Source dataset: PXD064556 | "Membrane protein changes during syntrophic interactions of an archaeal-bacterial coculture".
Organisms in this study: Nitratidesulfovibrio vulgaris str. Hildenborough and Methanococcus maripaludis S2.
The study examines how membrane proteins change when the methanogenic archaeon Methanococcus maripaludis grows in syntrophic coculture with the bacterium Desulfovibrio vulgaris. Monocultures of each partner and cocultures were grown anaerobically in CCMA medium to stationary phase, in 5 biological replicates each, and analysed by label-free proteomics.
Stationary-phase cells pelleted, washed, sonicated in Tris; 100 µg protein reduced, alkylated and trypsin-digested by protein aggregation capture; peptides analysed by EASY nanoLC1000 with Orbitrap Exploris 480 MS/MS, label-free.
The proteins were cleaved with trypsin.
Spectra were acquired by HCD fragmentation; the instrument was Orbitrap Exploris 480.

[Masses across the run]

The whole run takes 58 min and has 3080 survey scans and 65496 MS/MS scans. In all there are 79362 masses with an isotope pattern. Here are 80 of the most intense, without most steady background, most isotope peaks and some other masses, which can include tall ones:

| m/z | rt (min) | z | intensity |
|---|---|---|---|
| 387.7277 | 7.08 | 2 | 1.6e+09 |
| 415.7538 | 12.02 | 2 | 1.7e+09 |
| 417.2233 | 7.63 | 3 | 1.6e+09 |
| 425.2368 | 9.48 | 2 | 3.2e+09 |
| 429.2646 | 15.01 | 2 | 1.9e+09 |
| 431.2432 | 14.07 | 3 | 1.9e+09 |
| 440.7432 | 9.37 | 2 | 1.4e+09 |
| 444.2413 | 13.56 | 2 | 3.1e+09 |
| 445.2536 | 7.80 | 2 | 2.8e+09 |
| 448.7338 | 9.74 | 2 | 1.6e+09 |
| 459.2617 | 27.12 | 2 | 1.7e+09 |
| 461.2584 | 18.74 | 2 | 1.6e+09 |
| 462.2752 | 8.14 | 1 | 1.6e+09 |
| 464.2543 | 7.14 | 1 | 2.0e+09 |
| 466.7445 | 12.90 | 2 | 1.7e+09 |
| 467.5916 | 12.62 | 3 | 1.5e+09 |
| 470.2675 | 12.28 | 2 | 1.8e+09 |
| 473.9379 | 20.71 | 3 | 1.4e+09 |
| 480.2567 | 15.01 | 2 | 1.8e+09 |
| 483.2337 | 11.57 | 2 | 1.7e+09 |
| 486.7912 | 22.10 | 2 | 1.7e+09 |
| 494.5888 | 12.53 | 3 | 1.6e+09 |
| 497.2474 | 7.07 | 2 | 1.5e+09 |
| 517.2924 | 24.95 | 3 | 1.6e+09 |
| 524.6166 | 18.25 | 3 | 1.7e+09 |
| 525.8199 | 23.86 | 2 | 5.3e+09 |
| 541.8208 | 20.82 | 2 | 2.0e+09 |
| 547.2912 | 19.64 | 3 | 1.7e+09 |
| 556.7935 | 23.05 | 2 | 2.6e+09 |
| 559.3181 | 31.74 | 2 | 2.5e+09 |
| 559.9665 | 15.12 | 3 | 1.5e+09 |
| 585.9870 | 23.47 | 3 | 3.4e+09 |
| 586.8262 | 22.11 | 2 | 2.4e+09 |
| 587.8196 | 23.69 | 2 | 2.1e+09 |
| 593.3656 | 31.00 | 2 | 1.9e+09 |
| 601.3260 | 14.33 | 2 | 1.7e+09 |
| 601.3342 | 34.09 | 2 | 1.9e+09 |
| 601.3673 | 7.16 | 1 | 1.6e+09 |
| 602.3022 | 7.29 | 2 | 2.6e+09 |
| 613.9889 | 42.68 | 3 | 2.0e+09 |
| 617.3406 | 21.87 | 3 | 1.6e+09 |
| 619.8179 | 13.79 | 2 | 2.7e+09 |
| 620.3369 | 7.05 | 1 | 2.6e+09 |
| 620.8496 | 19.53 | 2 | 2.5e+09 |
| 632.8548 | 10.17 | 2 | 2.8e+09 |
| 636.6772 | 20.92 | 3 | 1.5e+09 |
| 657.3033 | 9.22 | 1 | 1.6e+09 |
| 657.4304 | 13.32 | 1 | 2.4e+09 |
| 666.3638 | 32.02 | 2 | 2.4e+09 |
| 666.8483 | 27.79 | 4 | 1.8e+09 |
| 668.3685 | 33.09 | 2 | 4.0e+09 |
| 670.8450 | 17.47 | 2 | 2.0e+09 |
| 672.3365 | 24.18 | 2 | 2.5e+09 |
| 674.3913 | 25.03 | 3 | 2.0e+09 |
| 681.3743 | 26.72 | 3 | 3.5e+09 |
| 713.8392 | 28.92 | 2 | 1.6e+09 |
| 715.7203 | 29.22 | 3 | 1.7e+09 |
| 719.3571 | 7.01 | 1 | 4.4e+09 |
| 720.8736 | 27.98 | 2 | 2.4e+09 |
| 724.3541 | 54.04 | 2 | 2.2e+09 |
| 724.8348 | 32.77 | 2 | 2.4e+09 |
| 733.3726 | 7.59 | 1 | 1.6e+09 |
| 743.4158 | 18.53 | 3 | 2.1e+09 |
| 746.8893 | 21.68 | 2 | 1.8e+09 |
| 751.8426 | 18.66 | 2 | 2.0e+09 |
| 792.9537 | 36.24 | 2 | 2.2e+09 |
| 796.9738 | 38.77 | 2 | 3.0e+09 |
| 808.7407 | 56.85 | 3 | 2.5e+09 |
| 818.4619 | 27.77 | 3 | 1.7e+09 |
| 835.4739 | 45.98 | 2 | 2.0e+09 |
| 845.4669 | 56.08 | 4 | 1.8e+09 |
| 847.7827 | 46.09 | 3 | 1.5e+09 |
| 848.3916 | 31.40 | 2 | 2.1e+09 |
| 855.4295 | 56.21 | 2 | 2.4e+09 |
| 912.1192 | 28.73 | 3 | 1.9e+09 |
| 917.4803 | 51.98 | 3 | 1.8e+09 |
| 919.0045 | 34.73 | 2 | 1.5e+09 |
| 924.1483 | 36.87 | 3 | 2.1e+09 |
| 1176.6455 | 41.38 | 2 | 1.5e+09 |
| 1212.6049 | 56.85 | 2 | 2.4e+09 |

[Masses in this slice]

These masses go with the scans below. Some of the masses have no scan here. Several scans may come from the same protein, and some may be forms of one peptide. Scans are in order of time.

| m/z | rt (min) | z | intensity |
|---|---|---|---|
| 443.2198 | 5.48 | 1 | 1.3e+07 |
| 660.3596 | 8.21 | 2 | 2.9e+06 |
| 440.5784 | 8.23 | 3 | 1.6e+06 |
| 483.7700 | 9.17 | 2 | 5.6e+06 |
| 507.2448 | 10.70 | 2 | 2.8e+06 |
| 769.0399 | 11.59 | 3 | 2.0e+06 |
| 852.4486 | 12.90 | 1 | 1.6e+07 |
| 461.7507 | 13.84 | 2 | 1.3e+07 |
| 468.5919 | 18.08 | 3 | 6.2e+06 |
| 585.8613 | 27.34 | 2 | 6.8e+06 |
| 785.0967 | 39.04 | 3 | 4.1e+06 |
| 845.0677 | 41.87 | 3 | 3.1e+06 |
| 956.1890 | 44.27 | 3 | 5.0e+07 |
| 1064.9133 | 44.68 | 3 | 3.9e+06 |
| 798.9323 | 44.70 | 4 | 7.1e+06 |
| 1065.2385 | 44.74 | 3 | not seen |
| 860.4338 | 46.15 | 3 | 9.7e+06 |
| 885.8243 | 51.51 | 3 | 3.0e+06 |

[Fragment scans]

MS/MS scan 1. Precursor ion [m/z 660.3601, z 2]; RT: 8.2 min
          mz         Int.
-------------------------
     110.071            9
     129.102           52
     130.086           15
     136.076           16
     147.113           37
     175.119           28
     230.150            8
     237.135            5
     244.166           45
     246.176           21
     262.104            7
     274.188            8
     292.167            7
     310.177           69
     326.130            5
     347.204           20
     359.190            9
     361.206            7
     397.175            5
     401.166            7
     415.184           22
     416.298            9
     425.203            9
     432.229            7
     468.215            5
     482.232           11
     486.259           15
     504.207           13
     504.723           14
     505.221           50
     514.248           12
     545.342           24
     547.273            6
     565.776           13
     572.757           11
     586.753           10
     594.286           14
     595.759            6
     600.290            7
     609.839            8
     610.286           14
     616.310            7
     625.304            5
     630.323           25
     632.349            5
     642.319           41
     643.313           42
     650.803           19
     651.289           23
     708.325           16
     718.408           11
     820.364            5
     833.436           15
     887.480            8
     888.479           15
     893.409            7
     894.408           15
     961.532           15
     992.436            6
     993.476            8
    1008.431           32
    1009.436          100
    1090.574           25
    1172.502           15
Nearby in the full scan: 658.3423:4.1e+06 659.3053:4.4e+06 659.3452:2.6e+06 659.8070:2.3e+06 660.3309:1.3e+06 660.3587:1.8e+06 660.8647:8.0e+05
Candidate: TKEKDTTLEVR
Conf.: 90%
Alternatives: nothing close
Peak labels:
y(1)	175.119
y(2)	274.188
y(6)	718.408
y(7)	833.436
y(8)	961.532
y(9)	1090.574
y(10)++	609.839
b(2)	230.150
b(3)	359.190

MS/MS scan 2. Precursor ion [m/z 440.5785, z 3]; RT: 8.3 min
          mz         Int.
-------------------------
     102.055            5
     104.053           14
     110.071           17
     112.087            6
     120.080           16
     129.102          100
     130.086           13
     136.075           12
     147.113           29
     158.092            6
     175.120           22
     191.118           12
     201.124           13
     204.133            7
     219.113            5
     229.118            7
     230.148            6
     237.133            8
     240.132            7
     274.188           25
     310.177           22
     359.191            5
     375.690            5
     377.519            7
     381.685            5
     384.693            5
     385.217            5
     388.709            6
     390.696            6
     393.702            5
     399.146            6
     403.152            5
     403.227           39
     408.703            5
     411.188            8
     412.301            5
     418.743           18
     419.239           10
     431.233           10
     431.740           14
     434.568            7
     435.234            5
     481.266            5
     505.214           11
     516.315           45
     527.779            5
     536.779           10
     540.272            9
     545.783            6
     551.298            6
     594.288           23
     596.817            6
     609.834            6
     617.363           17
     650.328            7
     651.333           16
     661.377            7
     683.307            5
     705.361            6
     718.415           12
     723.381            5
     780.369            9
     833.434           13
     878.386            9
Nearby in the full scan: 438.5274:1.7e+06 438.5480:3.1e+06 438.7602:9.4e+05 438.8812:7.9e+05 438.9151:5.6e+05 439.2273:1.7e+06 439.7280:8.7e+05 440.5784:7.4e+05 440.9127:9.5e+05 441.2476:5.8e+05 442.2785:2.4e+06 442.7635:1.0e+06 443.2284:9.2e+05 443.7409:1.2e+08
The same neutral mass as scan 1, in a different charge state and at about the same time. Recurring here: that scan's b(2), b(3), y(1), y(2), y(6), y(7) and y(10)++.
Candidate: TKEKDTTLEVR
Conf.: 99%
Alternatives: nothing close
Peak labels:
y(1)	175.120
y(2)	274.188
y(3)	403.227
y(4)	516.315
y(5)	617.363
y(6)	718.415
y(7)	833.434
y(8)++	481.266
y(9)++	545.783
y(10)++	609.834
b(2)	230.148
b(3)	359.191
y(1)-NH3	158.092
y(3)-H2O	385.217
y(7)-NH3++	408.703
y(9)-H2O++	536.779
b(7)-H2O++	393.702
precursor-H2O+++	434.568
Imm-E	102.055
Imm-R-NH3	112.087

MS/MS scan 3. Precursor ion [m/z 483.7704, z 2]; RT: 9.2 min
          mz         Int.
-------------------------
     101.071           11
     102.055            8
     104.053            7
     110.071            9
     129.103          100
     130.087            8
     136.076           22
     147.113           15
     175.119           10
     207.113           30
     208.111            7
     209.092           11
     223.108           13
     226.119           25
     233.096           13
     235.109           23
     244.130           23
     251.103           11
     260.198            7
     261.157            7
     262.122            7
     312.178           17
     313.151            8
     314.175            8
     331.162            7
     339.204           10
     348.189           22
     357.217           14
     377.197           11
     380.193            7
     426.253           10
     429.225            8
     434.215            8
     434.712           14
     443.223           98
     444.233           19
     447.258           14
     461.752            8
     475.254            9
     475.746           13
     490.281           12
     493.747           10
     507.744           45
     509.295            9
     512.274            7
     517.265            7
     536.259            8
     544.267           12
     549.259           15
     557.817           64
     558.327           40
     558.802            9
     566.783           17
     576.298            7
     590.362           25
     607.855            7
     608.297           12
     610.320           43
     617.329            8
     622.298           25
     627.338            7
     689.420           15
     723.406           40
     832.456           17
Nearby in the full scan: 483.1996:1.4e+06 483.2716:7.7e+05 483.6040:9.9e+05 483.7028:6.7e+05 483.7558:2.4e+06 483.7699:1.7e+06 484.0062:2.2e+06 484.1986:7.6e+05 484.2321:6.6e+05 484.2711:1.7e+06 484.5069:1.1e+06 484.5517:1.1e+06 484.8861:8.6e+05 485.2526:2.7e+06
Candidate: DKLYVSNK
Conf.: 99%
Alternatives: nothing close
Peak labels:
y(1)	147.113
y(2)	261.157
y(3)	348.189
y(4)	447.258
y(5)	610.320
y(6)	723.406
y(7)++	426.253
b(2)	244.130
b(3)	357.217
y(1)-H2O	129.103
y(1)-NH3	130.087
y(3)-NH3	331.162
b(2)-H2O	226.119
b(3)-H2O	339.204
precursor-NH3++	475.254
Imm-Y	136.076

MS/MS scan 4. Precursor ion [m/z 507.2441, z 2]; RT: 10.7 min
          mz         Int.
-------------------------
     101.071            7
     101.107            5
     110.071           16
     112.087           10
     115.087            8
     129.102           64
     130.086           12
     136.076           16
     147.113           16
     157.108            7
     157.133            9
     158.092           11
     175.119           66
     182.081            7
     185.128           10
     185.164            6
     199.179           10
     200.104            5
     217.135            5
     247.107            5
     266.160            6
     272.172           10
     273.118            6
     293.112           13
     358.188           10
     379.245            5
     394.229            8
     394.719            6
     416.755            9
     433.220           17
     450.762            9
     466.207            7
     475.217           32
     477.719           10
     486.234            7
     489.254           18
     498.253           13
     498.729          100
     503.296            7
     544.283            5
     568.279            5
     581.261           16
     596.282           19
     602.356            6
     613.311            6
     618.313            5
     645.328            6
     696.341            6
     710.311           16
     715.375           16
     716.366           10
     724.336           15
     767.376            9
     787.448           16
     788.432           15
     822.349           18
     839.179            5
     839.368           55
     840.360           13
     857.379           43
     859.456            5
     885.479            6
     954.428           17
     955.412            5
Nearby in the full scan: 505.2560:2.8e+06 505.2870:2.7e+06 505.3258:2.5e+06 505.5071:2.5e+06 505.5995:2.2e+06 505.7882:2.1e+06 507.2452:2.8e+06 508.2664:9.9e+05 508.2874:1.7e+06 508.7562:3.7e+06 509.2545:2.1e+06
Candidate: RFEYQDR
Conf.: 99%
Alternatives: nothing close
Peak labels:
y(1)	175.119
y(5)	710.311
y(6)	857.379
b(3)	433.220
b(4)	596.282
b(5)	724.336
b(6)	839.368
y(1)-H2O	157.108
y(1)-NH3	158.092
y(2)-NH3	273.118
b(6)-NH3	822.349
a(5)	696.341
precursor-NH3++	498.729
int(EY)	293.112
Imm-Q	101.071
Imm-R-NH3	112.087
Imm-Y	136.076

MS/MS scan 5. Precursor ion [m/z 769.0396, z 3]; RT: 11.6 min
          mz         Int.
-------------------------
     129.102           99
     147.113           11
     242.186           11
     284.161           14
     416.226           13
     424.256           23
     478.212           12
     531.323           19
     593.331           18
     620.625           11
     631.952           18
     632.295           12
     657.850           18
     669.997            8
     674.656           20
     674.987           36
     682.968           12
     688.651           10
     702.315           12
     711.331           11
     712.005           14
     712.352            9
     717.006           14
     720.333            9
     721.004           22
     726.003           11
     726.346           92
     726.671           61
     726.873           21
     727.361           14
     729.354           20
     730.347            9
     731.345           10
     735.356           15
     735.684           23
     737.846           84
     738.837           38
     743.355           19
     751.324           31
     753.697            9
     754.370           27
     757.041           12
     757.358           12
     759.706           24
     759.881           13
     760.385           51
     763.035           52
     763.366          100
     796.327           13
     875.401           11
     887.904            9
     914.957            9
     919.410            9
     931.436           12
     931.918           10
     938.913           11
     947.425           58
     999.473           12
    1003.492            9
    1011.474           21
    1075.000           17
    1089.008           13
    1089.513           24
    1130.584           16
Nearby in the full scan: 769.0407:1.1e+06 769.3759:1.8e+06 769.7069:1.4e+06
Candidate: unassigned

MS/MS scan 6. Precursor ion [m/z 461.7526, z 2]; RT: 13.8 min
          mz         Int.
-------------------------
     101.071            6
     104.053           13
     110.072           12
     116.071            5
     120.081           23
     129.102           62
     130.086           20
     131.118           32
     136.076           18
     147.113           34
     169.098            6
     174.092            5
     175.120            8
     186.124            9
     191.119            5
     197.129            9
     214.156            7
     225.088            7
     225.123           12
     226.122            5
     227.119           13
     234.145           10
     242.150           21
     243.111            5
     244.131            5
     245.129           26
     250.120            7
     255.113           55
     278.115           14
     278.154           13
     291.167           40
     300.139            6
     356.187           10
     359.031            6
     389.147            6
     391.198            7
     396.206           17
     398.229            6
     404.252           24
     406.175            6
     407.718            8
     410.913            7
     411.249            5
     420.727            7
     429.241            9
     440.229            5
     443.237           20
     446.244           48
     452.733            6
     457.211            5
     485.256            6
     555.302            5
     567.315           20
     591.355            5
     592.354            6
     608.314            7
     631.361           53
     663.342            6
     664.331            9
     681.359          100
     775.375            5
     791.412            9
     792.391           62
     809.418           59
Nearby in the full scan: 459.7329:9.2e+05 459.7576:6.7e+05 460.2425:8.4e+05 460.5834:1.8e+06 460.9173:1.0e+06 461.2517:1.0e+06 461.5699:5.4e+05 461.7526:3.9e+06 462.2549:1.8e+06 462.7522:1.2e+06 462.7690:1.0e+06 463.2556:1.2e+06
Candidate: IQNYIGSK
Conf.: 99%
Alternatives: nothing close
Peak labels:
y(1)	147.113
y(2)	234.145
y(3)	291.167
y(4)	404.252
y(5)	567.315
y(6)	681.359
y(7)	809.418
b(2)	242.150
y(1)-H2O	129.102
y(1)-NH3	130.086
y(6)-H2O	663.342
y(6)-NH3	664.331
y(7)-H2O	791.412
y(7)-NH3	792.391
y(7)-H2O++	396.206
b(2)-NH3	225.123
a(2)	214.156
int(QN)	243.111
int(NY-CO)	250.120
int(NY)	278.115
int(NYI)	391.198
int(QNY)	406.175
Imm-Q	101.071
Imm-Y	136.076

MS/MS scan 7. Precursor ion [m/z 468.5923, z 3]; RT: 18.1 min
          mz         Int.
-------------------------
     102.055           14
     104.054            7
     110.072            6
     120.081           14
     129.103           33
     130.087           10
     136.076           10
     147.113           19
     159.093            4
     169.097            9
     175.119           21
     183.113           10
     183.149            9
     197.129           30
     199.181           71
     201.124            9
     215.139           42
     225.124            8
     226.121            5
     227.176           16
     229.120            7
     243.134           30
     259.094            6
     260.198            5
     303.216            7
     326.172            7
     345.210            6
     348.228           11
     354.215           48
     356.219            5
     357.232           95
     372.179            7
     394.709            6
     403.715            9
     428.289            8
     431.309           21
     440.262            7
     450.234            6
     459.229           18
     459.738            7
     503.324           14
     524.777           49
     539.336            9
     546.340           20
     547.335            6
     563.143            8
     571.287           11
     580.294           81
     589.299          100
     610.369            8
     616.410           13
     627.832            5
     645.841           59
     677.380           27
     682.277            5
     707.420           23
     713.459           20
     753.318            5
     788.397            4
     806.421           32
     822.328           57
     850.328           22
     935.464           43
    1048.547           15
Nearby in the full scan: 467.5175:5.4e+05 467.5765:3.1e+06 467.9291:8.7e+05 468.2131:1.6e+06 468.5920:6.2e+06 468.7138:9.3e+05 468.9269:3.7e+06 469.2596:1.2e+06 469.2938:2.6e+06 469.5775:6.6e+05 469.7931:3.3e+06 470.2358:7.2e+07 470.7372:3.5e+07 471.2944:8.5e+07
Candidate: IIELEEMDKKR
Conf.: 99%
Alternatives: nothing close
Peak labels:
y(1)	175.119
y(2)	303.216
y(3)	431.309
y(4)	546.340
y(5)	677.380
y(6)	806.421
y(6)++	403.715
y(7)	935.464
y(8)	1048.547
y(8)++	524.777
y(9)++	589.299
y(10)++	645.841
b(2)	227.176
b(3)	356.219
y(6)-H2O++	394.709
y(7)-H2O++	459.229
y(9)-H2O++	580.294
a(2)	199.181
int(IE-CO)	215.139
int(IE-H2O)	225.124
int(IE)	243.134
int(EE)	259.094
int(ELE)	372.179
Imm-E	102.055
Imm-M	104.054

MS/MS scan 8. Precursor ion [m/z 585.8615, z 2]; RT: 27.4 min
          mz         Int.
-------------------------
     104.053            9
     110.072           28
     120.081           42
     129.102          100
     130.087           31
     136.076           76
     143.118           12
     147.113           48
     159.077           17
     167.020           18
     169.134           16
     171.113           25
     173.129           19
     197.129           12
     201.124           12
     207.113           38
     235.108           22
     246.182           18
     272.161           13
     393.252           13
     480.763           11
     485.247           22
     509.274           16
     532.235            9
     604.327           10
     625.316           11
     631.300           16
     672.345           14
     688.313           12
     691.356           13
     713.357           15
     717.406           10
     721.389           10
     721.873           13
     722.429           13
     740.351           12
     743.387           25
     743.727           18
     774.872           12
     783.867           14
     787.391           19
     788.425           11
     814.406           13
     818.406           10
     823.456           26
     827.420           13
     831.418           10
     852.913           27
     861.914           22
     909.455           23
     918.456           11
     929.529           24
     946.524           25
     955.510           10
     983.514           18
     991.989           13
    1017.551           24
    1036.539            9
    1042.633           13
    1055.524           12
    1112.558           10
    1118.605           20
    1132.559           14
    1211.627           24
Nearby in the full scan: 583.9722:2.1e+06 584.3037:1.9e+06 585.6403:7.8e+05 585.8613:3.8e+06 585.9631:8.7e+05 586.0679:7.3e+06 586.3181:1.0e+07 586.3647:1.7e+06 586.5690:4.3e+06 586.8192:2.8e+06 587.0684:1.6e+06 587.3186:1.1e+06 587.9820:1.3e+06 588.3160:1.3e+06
Candidate: KLVDELVNLK
Conf.: 80%
Alternatives: something unlisted 20%
Peak labels:
y(1)	147.113
y(8)	929.529
y(9)	1042.633
y(1)-H2O	129.102
y(1)-NH3	130.087
Likely also present: YASALMTAGTALAKEEK, charge 3, m/z 585.64; its peaks: b(2) 235.108, y(5) 604.327, y(9) 946.524, y(10) 1017.551, y(11) 1118.605

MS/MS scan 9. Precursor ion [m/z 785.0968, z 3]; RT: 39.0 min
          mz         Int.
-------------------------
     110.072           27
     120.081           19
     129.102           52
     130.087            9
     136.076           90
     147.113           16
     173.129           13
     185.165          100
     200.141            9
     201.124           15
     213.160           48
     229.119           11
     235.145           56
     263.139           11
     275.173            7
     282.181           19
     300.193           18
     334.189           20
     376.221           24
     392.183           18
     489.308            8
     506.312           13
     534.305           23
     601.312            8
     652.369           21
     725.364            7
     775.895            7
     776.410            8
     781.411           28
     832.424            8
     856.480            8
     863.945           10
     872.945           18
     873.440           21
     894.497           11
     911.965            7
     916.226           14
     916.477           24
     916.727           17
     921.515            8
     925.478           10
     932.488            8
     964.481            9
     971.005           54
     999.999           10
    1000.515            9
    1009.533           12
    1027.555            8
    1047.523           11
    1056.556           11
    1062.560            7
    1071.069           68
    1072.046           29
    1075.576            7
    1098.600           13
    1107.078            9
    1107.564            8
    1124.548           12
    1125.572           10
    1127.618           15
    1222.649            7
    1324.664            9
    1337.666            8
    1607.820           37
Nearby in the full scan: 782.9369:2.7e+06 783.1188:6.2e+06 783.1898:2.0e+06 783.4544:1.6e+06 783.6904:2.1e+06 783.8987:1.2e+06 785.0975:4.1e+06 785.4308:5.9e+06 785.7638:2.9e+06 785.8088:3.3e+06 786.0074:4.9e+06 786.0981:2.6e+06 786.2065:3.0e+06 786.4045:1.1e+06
Candidate: VLSLPVHPSVSLDDIEYITQK
Conf.: 99%
Alternatives: nothing close
Peak labels:
y(1)	147.113
y(2)	275.173
y(3)	376.221
y(4)	489.308
y(5)	652.369
y(6)	781.411
y(7)	894.497
y(8)	1009.533
y(9)	1124.548
y(11)	1324.664
y(14)	1607.820
y(15)++	872.945
y(17)++	971.005
y(18)++	1027.555
y(19)++	1071.069
y(20)++	1127.618
b(2)	213.160
b(3)	300.193
y(1)-H2O	129.102
y(1)-NH3	130.087
y(15)-H2O++	863.945
y(19)-NH3++	1062.560
b(3)-H2O	282.181
b(10)-H2O++	506.312
a(2)	185.165
int(LS-CO)	173.129
int(LS)	201.124
int(LD)	229.119
int(PVH)	334.189
Imm-H	110.072
Imm-Y	136.076
y(15)++ isotope	873.440

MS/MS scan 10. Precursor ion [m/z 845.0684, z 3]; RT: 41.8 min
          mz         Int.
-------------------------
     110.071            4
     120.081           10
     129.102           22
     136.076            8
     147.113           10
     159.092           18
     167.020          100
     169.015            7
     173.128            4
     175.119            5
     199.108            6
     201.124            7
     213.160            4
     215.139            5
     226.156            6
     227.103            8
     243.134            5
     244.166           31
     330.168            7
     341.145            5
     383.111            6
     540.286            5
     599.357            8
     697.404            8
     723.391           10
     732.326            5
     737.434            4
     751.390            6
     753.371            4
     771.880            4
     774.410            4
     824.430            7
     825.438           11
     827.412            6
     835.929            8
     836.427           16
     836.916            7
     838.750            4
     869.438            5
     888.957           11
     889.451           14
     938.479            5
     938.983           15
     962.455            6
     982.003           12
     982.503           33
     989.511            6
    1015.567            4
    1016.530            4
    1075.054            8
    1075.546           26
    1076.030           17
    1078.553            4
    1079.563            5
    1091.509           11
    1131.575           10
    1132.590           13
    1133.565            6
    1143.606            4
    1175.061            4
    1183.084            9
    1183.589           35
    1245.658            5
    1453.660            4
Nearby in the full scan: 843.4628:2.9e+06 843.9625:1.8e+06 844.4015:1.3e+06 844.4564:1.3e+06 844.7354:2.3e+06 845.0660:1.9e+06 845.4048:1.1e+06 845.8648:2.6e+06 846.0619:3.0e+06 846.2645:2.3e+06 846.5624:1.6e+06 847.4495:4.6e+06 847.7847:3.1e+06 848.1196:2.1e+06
Candidate: unidentified

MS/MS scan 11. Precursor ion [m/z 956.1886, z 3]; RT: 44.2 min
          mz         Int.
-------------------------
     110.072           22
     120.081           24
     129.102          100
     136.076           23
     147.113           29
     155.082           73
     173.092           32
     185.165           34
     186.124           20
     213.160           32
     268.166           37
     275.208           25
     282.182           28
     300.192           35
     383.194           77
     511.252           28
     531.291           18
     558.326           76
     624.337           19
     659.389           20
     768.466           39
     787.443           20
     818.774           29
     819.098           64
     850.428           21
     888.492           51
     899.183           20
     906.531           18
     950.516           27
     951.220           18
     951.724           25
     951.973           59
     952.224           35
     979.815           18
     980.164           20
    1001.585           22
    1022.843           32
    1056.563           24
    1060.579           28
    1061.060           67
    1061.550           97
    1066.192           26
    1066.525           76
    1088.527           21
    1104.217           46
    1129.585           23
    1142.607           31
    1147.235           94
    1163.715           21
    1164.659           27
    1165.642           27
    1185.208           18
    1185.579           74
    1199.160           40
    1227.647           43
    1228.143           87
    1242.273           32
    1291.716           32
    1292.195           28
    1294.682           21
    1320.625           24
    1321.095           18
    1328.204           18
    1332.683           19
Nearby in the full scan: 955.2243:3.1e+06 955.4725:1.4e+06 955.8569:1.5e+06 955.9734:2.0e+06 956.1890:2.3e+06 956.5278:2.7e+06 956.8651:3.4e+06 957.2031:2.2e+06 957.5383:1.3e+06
Candidate: unknown

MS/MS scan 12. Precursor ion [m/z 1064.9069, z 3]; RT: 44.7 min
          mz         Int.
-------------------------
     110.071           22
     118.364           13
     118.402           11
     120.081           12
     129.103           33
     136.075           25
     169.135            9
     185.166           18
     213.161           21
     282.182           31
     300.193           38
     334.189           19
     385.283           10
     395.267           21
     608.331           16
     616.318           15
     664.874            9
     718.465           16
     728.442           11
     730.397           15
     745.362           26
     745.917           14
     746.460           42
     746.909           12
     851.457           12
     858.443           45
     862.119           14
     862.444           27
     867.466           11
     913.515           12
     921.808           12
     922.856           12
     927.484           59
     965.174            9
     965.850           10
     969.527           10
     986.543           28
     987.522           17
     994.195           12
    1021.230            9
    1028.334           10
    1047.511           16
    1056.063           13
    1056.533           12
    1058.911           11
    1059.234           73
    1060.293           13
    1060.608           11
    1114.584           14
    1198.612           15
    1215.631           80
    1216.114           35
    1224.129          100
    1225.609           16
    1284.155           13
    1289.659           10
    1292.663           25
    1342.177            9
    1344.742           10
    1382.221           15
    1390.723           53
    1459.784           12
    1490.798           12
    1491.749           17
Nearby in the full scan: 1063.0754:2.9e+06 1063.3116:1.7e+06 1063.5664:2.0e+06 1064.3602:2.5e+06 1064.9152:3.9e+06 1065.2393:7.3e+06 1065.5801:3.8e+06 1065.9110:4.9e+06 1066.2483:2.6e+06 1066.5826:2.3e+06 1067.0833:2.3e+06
Compared with scan 9, this peptide measures about 839.43 Da heavier. The peaks in common include that scan's b(2) and b(3). Moved by the same mass, divided by the ion's charge: that scan's y(1) to 986.543 (y(9) here), y(15)++ to 1292.663 (y(23)++ here), y(17)++ to 1390.723 (y(25)++ here), y(19)++ to 1490.798 (y(27)++ here).
Candidate: VLSLPVHPSVSLDDIEYITQKIENRGGVN
Conf.: 99%
Alternatives: nothing close
Peak labels:
y(6)	616.318
y(7)	745.362
y(8)	858.443
y(9)	986.543
y(11)++	608.331
y(12)++	664.874
y(15)++	867.466
y(22)++	1224.129
y(23)++	1292.663
y(24)++	1342.177
y(25)++	1390.723
y(26)+++	965.174
y(27)++	1490.798
b(2)	213.161
b(3)	300.193
b(7)	746.460
b(13)	1344.742
b(14)	1459.784
b(14)++	730.397
b(16)++	851.457
y(9)-NH3	969.527
y(11)-NH3	1198.612
y(23)-NH3++	1284.155
y(25)-NH3++	1382.221
b(3)-H2O	282.182
b(4)-H2O	395.267
b(7)-H2O	728.442
a(2)	185.166
a(7)	718.465
precursor-H2O+++	1058.911
precursor-NH3+++	1059.234
int(PVH)	334.189
Imm-H	110.071
Imm-Y	136.075

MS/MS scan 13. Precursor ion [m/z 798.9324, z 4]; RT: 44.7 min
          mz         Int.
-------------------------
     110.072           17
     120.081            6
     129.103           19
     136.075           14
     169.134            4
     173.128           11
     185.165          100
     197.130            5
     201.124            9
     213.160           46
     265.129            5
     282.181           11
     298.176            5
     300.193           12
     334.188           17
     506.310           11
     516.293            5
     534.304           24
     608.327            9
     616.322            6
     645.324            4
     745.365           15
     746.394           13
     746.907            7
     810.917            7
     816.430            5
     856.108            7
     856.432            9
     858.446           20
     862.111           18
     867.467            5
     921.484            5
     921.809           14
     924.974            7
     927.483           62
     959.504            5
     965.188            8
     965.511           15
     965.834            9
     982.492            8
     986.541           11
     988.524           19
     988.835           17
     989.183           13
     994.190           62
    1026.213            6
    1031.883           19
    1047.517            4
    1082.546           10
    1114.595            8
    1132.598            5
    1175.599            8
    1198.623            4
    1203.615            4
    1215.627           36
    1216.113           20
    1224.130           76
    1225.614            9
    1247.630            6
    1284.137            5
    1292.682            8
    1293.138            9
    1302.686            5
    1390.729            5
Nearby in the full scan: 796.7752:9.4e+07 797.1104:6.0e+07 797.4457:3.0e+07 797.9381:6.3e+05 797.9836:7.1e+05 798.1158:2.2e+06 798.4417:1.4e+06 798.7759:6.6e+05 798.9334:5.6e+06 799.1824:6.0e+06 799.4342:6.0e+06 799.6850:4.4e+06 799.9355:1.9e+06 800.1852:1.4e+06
The same neutral mass as scan 12, at another charge and at about the same time. The peaks in common include that scan's y(7), y(8), y(9), y(11)++, y(15)++, y(22)++, y(25)++ and y(26)+++.
Candidate: VLSLPVHPSVSLDDIEYITQKIENRGGVN
Conf.: 99%
Alternatives: nothing close
Peak labels:
y(6)	616.322
y(7)	745.365
y(8)	858.446
y(9)	986.541
y(10)	1114.595
y(11)	1215.627
y(11)++	608.327
y(13)++	746.394
y(14)++	810.917
y(15)++	867.467
y(16)++	924.974
y(17)++	982.492
y(19)++	1082.546
y(21)++	1175.599
y(22)++	1224.130
y(22)+++	816.430
y(23)+++	862.111
y(25)++	1390.729
y(25)+++	927.483
y(26)+++	965.188
y(27)+++	994.190
y(28)+++	1031.883
b(2)	213.160
b(3)	300.193
y(11)-NH3	1198.623
y(23)-NH3++	1284.137
b(3)-H2O	282.181
b(10)-H2O++	506.310
a(2)	185.165
int(PV-CO)	169.134
int(LS-CO)	173.128
int(PV)	197.130
int(LS)	201.124
int(SLP)	298.176
int(PVH)	334.188
Imm-H	110.072
Imm-Y	136.075

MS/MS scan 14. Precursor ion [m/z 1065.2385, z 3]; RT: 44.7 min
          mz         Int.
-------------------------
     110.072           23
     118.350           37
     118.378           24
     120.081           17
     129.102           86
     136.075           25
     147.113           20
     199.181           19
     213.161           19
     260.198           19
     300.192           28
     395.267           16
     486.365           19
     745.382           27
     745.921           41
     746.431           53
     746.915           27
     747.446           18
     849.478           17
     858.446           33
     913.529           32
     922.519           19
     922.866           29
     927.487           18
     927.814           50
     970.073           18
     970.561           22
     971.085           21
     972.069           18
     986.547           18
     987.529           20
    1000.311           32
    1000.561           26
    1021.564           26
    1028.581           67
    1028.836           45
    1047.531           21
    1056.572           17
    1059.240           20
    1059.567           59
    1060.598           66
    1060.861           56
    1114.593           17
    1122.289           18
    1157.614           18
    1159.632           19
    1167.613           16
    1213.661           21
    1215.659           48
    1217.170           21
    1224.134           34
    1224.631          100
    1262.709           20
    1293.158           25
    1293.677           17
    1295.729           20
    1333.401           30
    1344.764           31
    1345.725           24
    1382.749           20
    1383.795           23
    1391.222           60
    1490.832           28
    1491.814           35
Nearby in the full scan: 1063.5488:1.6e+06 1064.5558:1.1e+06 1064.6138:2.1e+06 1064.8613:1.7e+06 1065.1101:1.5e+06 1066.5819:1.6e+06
Candidate: VLSLPVHPSVSLDDIEYITQKIENRGGVN with an M+1 precursor
Conf.: 90%
Alternatives: nothing close
Peak labels:
y(8)	858.446
y(9)	986.547
y(10)	1114.593
y(11)	1215.659
y(13)	1491.814
y(22)++	1224.134
b(2)	213.161
b(3)	300.192
b(13)	1344.764
b(4)-H2O	395.267
b(21)-NH3++	1159.632
precursor-NH3+++	1059.240
Imm-H	110.072
Imm-Y	136.075
precursor-NH3+++ isotope	1059.567
y(22)++ isotope	1224.631

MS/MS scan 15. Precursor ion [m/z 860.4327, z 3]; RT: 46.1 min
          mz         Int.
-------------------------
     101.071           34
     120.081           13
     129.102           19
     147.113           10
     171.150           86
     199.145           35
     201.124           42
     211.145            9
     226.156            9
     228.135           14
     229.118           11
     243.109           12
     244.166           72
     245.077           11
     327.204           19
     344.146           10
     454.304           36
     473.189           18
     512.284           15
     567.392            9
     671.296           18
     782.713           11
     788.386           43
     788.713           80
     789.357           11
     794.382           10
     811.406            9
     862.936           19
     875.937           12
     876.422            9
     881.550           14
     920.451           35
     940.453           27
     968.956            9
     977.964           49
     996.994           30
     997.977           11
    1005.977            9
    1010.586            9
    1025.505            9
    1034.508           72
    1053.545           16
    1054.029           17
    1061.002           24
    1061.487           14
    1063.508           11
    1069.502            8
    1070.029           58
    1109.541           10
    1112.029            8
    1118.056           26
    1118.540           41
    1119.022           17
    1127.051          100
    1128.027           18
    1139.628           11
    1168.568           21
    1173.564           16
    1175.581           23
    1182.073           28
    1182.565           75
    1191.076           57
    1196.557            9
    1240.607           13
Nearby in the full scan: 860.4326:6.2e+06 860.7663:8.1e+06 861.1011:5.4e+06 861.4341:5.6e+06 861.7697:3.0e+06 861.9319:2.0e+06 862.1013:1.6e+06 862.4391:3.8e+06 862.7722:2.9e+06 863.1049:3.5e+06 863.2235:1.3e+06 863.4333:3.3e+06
Candidate: no reliable match

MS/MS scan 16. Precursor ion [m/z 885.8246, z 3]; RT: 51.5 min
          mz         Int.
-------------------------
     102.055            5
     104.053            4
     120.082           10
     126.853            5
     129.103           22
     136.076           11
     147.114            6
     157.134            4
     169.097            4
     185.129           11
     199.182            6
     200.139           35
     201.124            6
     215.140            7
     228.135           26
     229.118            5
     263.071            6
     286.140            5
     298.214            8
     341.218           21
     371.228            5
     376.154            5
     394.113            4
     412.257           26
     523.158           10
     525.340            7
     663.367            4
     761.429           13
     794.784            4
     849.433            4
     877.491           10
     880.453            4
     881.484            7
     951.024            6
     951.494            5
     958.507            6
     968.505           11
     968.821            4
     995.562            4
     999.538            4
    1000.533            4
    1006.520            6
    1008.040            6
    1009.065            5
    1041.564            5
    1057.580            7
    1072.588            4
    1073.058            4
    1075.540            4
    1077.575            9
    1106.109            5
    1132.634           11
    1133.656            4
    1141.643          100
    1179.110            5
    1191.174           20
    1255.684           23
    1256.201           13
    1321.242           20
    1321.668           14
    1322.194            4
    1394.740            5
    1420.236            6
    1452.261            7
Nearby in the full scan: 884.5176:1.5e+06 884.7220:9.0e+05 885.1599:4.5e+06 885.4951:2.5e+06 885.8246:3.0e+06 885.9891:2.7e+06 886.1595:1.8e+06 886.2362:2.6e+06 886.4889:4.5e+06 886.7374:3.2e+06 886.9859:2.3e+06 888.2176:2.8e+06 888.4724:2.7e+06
Candidate: LDGLLENFPNGELDLLERPFILK
Conf.: 85%
Alternatives: something unlisted 15%
Peak labels:
y(1)	147.114
y(15)++	877.491
y(16)++	951.024
y(17)++	1008.040
y(18)++	1072.588
b(2)	229.118
b(3)	286.140
y(1)-H2O	129.103
y(17)-NH3++	999.538
a(2)	201.124
Imm-E	102.055
Imm-F	120.082

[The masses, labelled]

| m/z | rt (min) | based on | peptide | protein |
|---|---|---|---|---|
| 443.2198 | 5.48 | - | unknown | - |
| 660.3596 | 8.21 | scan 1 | TKEKDTTLEVR | Fido domain-containing protein (Q6LZ87) |
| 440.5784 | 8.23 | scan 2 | TKEKDTTLEVR | Fido domain-containing protein (Q6LZ87) |
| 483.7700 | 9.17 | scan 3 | DKLYVSNK | Fido domain-containing protein (Q6LZ87) |
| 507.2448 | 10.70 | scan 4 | RFEYQDR | Fido domain-containing protein (Q6LZ87) |
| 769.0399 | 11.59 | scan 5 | unknown | - |
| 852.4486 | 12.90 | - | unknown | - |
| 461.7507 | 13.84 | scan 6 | IQNYIGSK | Fido domain-containing protein (Q6LZ87) |
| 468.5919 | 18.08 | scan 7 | IIELEEMDKKR | Fido domain-containing protein (Q6LZ87) |
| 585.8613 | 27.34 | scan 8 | KLVDELVNLK (uncertain) | Fido domain-containing protein (Q6LZ87), if the peptide is right |
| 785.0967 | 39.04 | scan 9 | VLSLPVHPSVSLDDIEYITQK | aspB-like1 |
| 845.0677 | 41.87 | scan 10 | unknown | - |
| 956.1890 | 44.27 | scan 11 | unknown | - |
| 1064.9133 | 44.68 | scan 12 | VLSLPVHPSVSLDDIEYITQKIENRGGVN | aspB-like1 |
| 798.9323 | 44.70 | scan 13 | VLSLPVHPSVSLDDIEYITQKIENRGGVN | aspB-like1 |
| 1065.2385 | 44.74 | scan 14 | VLSLPVHPSVSLDDIEYITQKIENRGGVN with an M+1 precursor | aspB-like1 |
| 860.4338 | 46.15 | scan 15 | unknown | - |
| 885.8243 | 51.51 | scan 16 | LDGLLENFPNGELDLLERPFILK | Fido domain-containing protein (Q6LZ87) |

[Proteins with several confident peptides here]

- Scans 1, 2, 3, 4, 6, 7 and 16: 6 peptides of Fido domain-containing protein (MMP0742, Q6LZ87). These scans cover residues 55-77, 103-113, 156-163, 253-259 and 360-378 of its 389 residues. Scan 8 may belong here too.
- Scans 9, 12, 13 and 14: 2 peptides of DegT/DnrJ/EryC1/StrS aminotransferase (aspB-like1, Q6M0C0). These scans cover residues 339-367 of its 367 residues.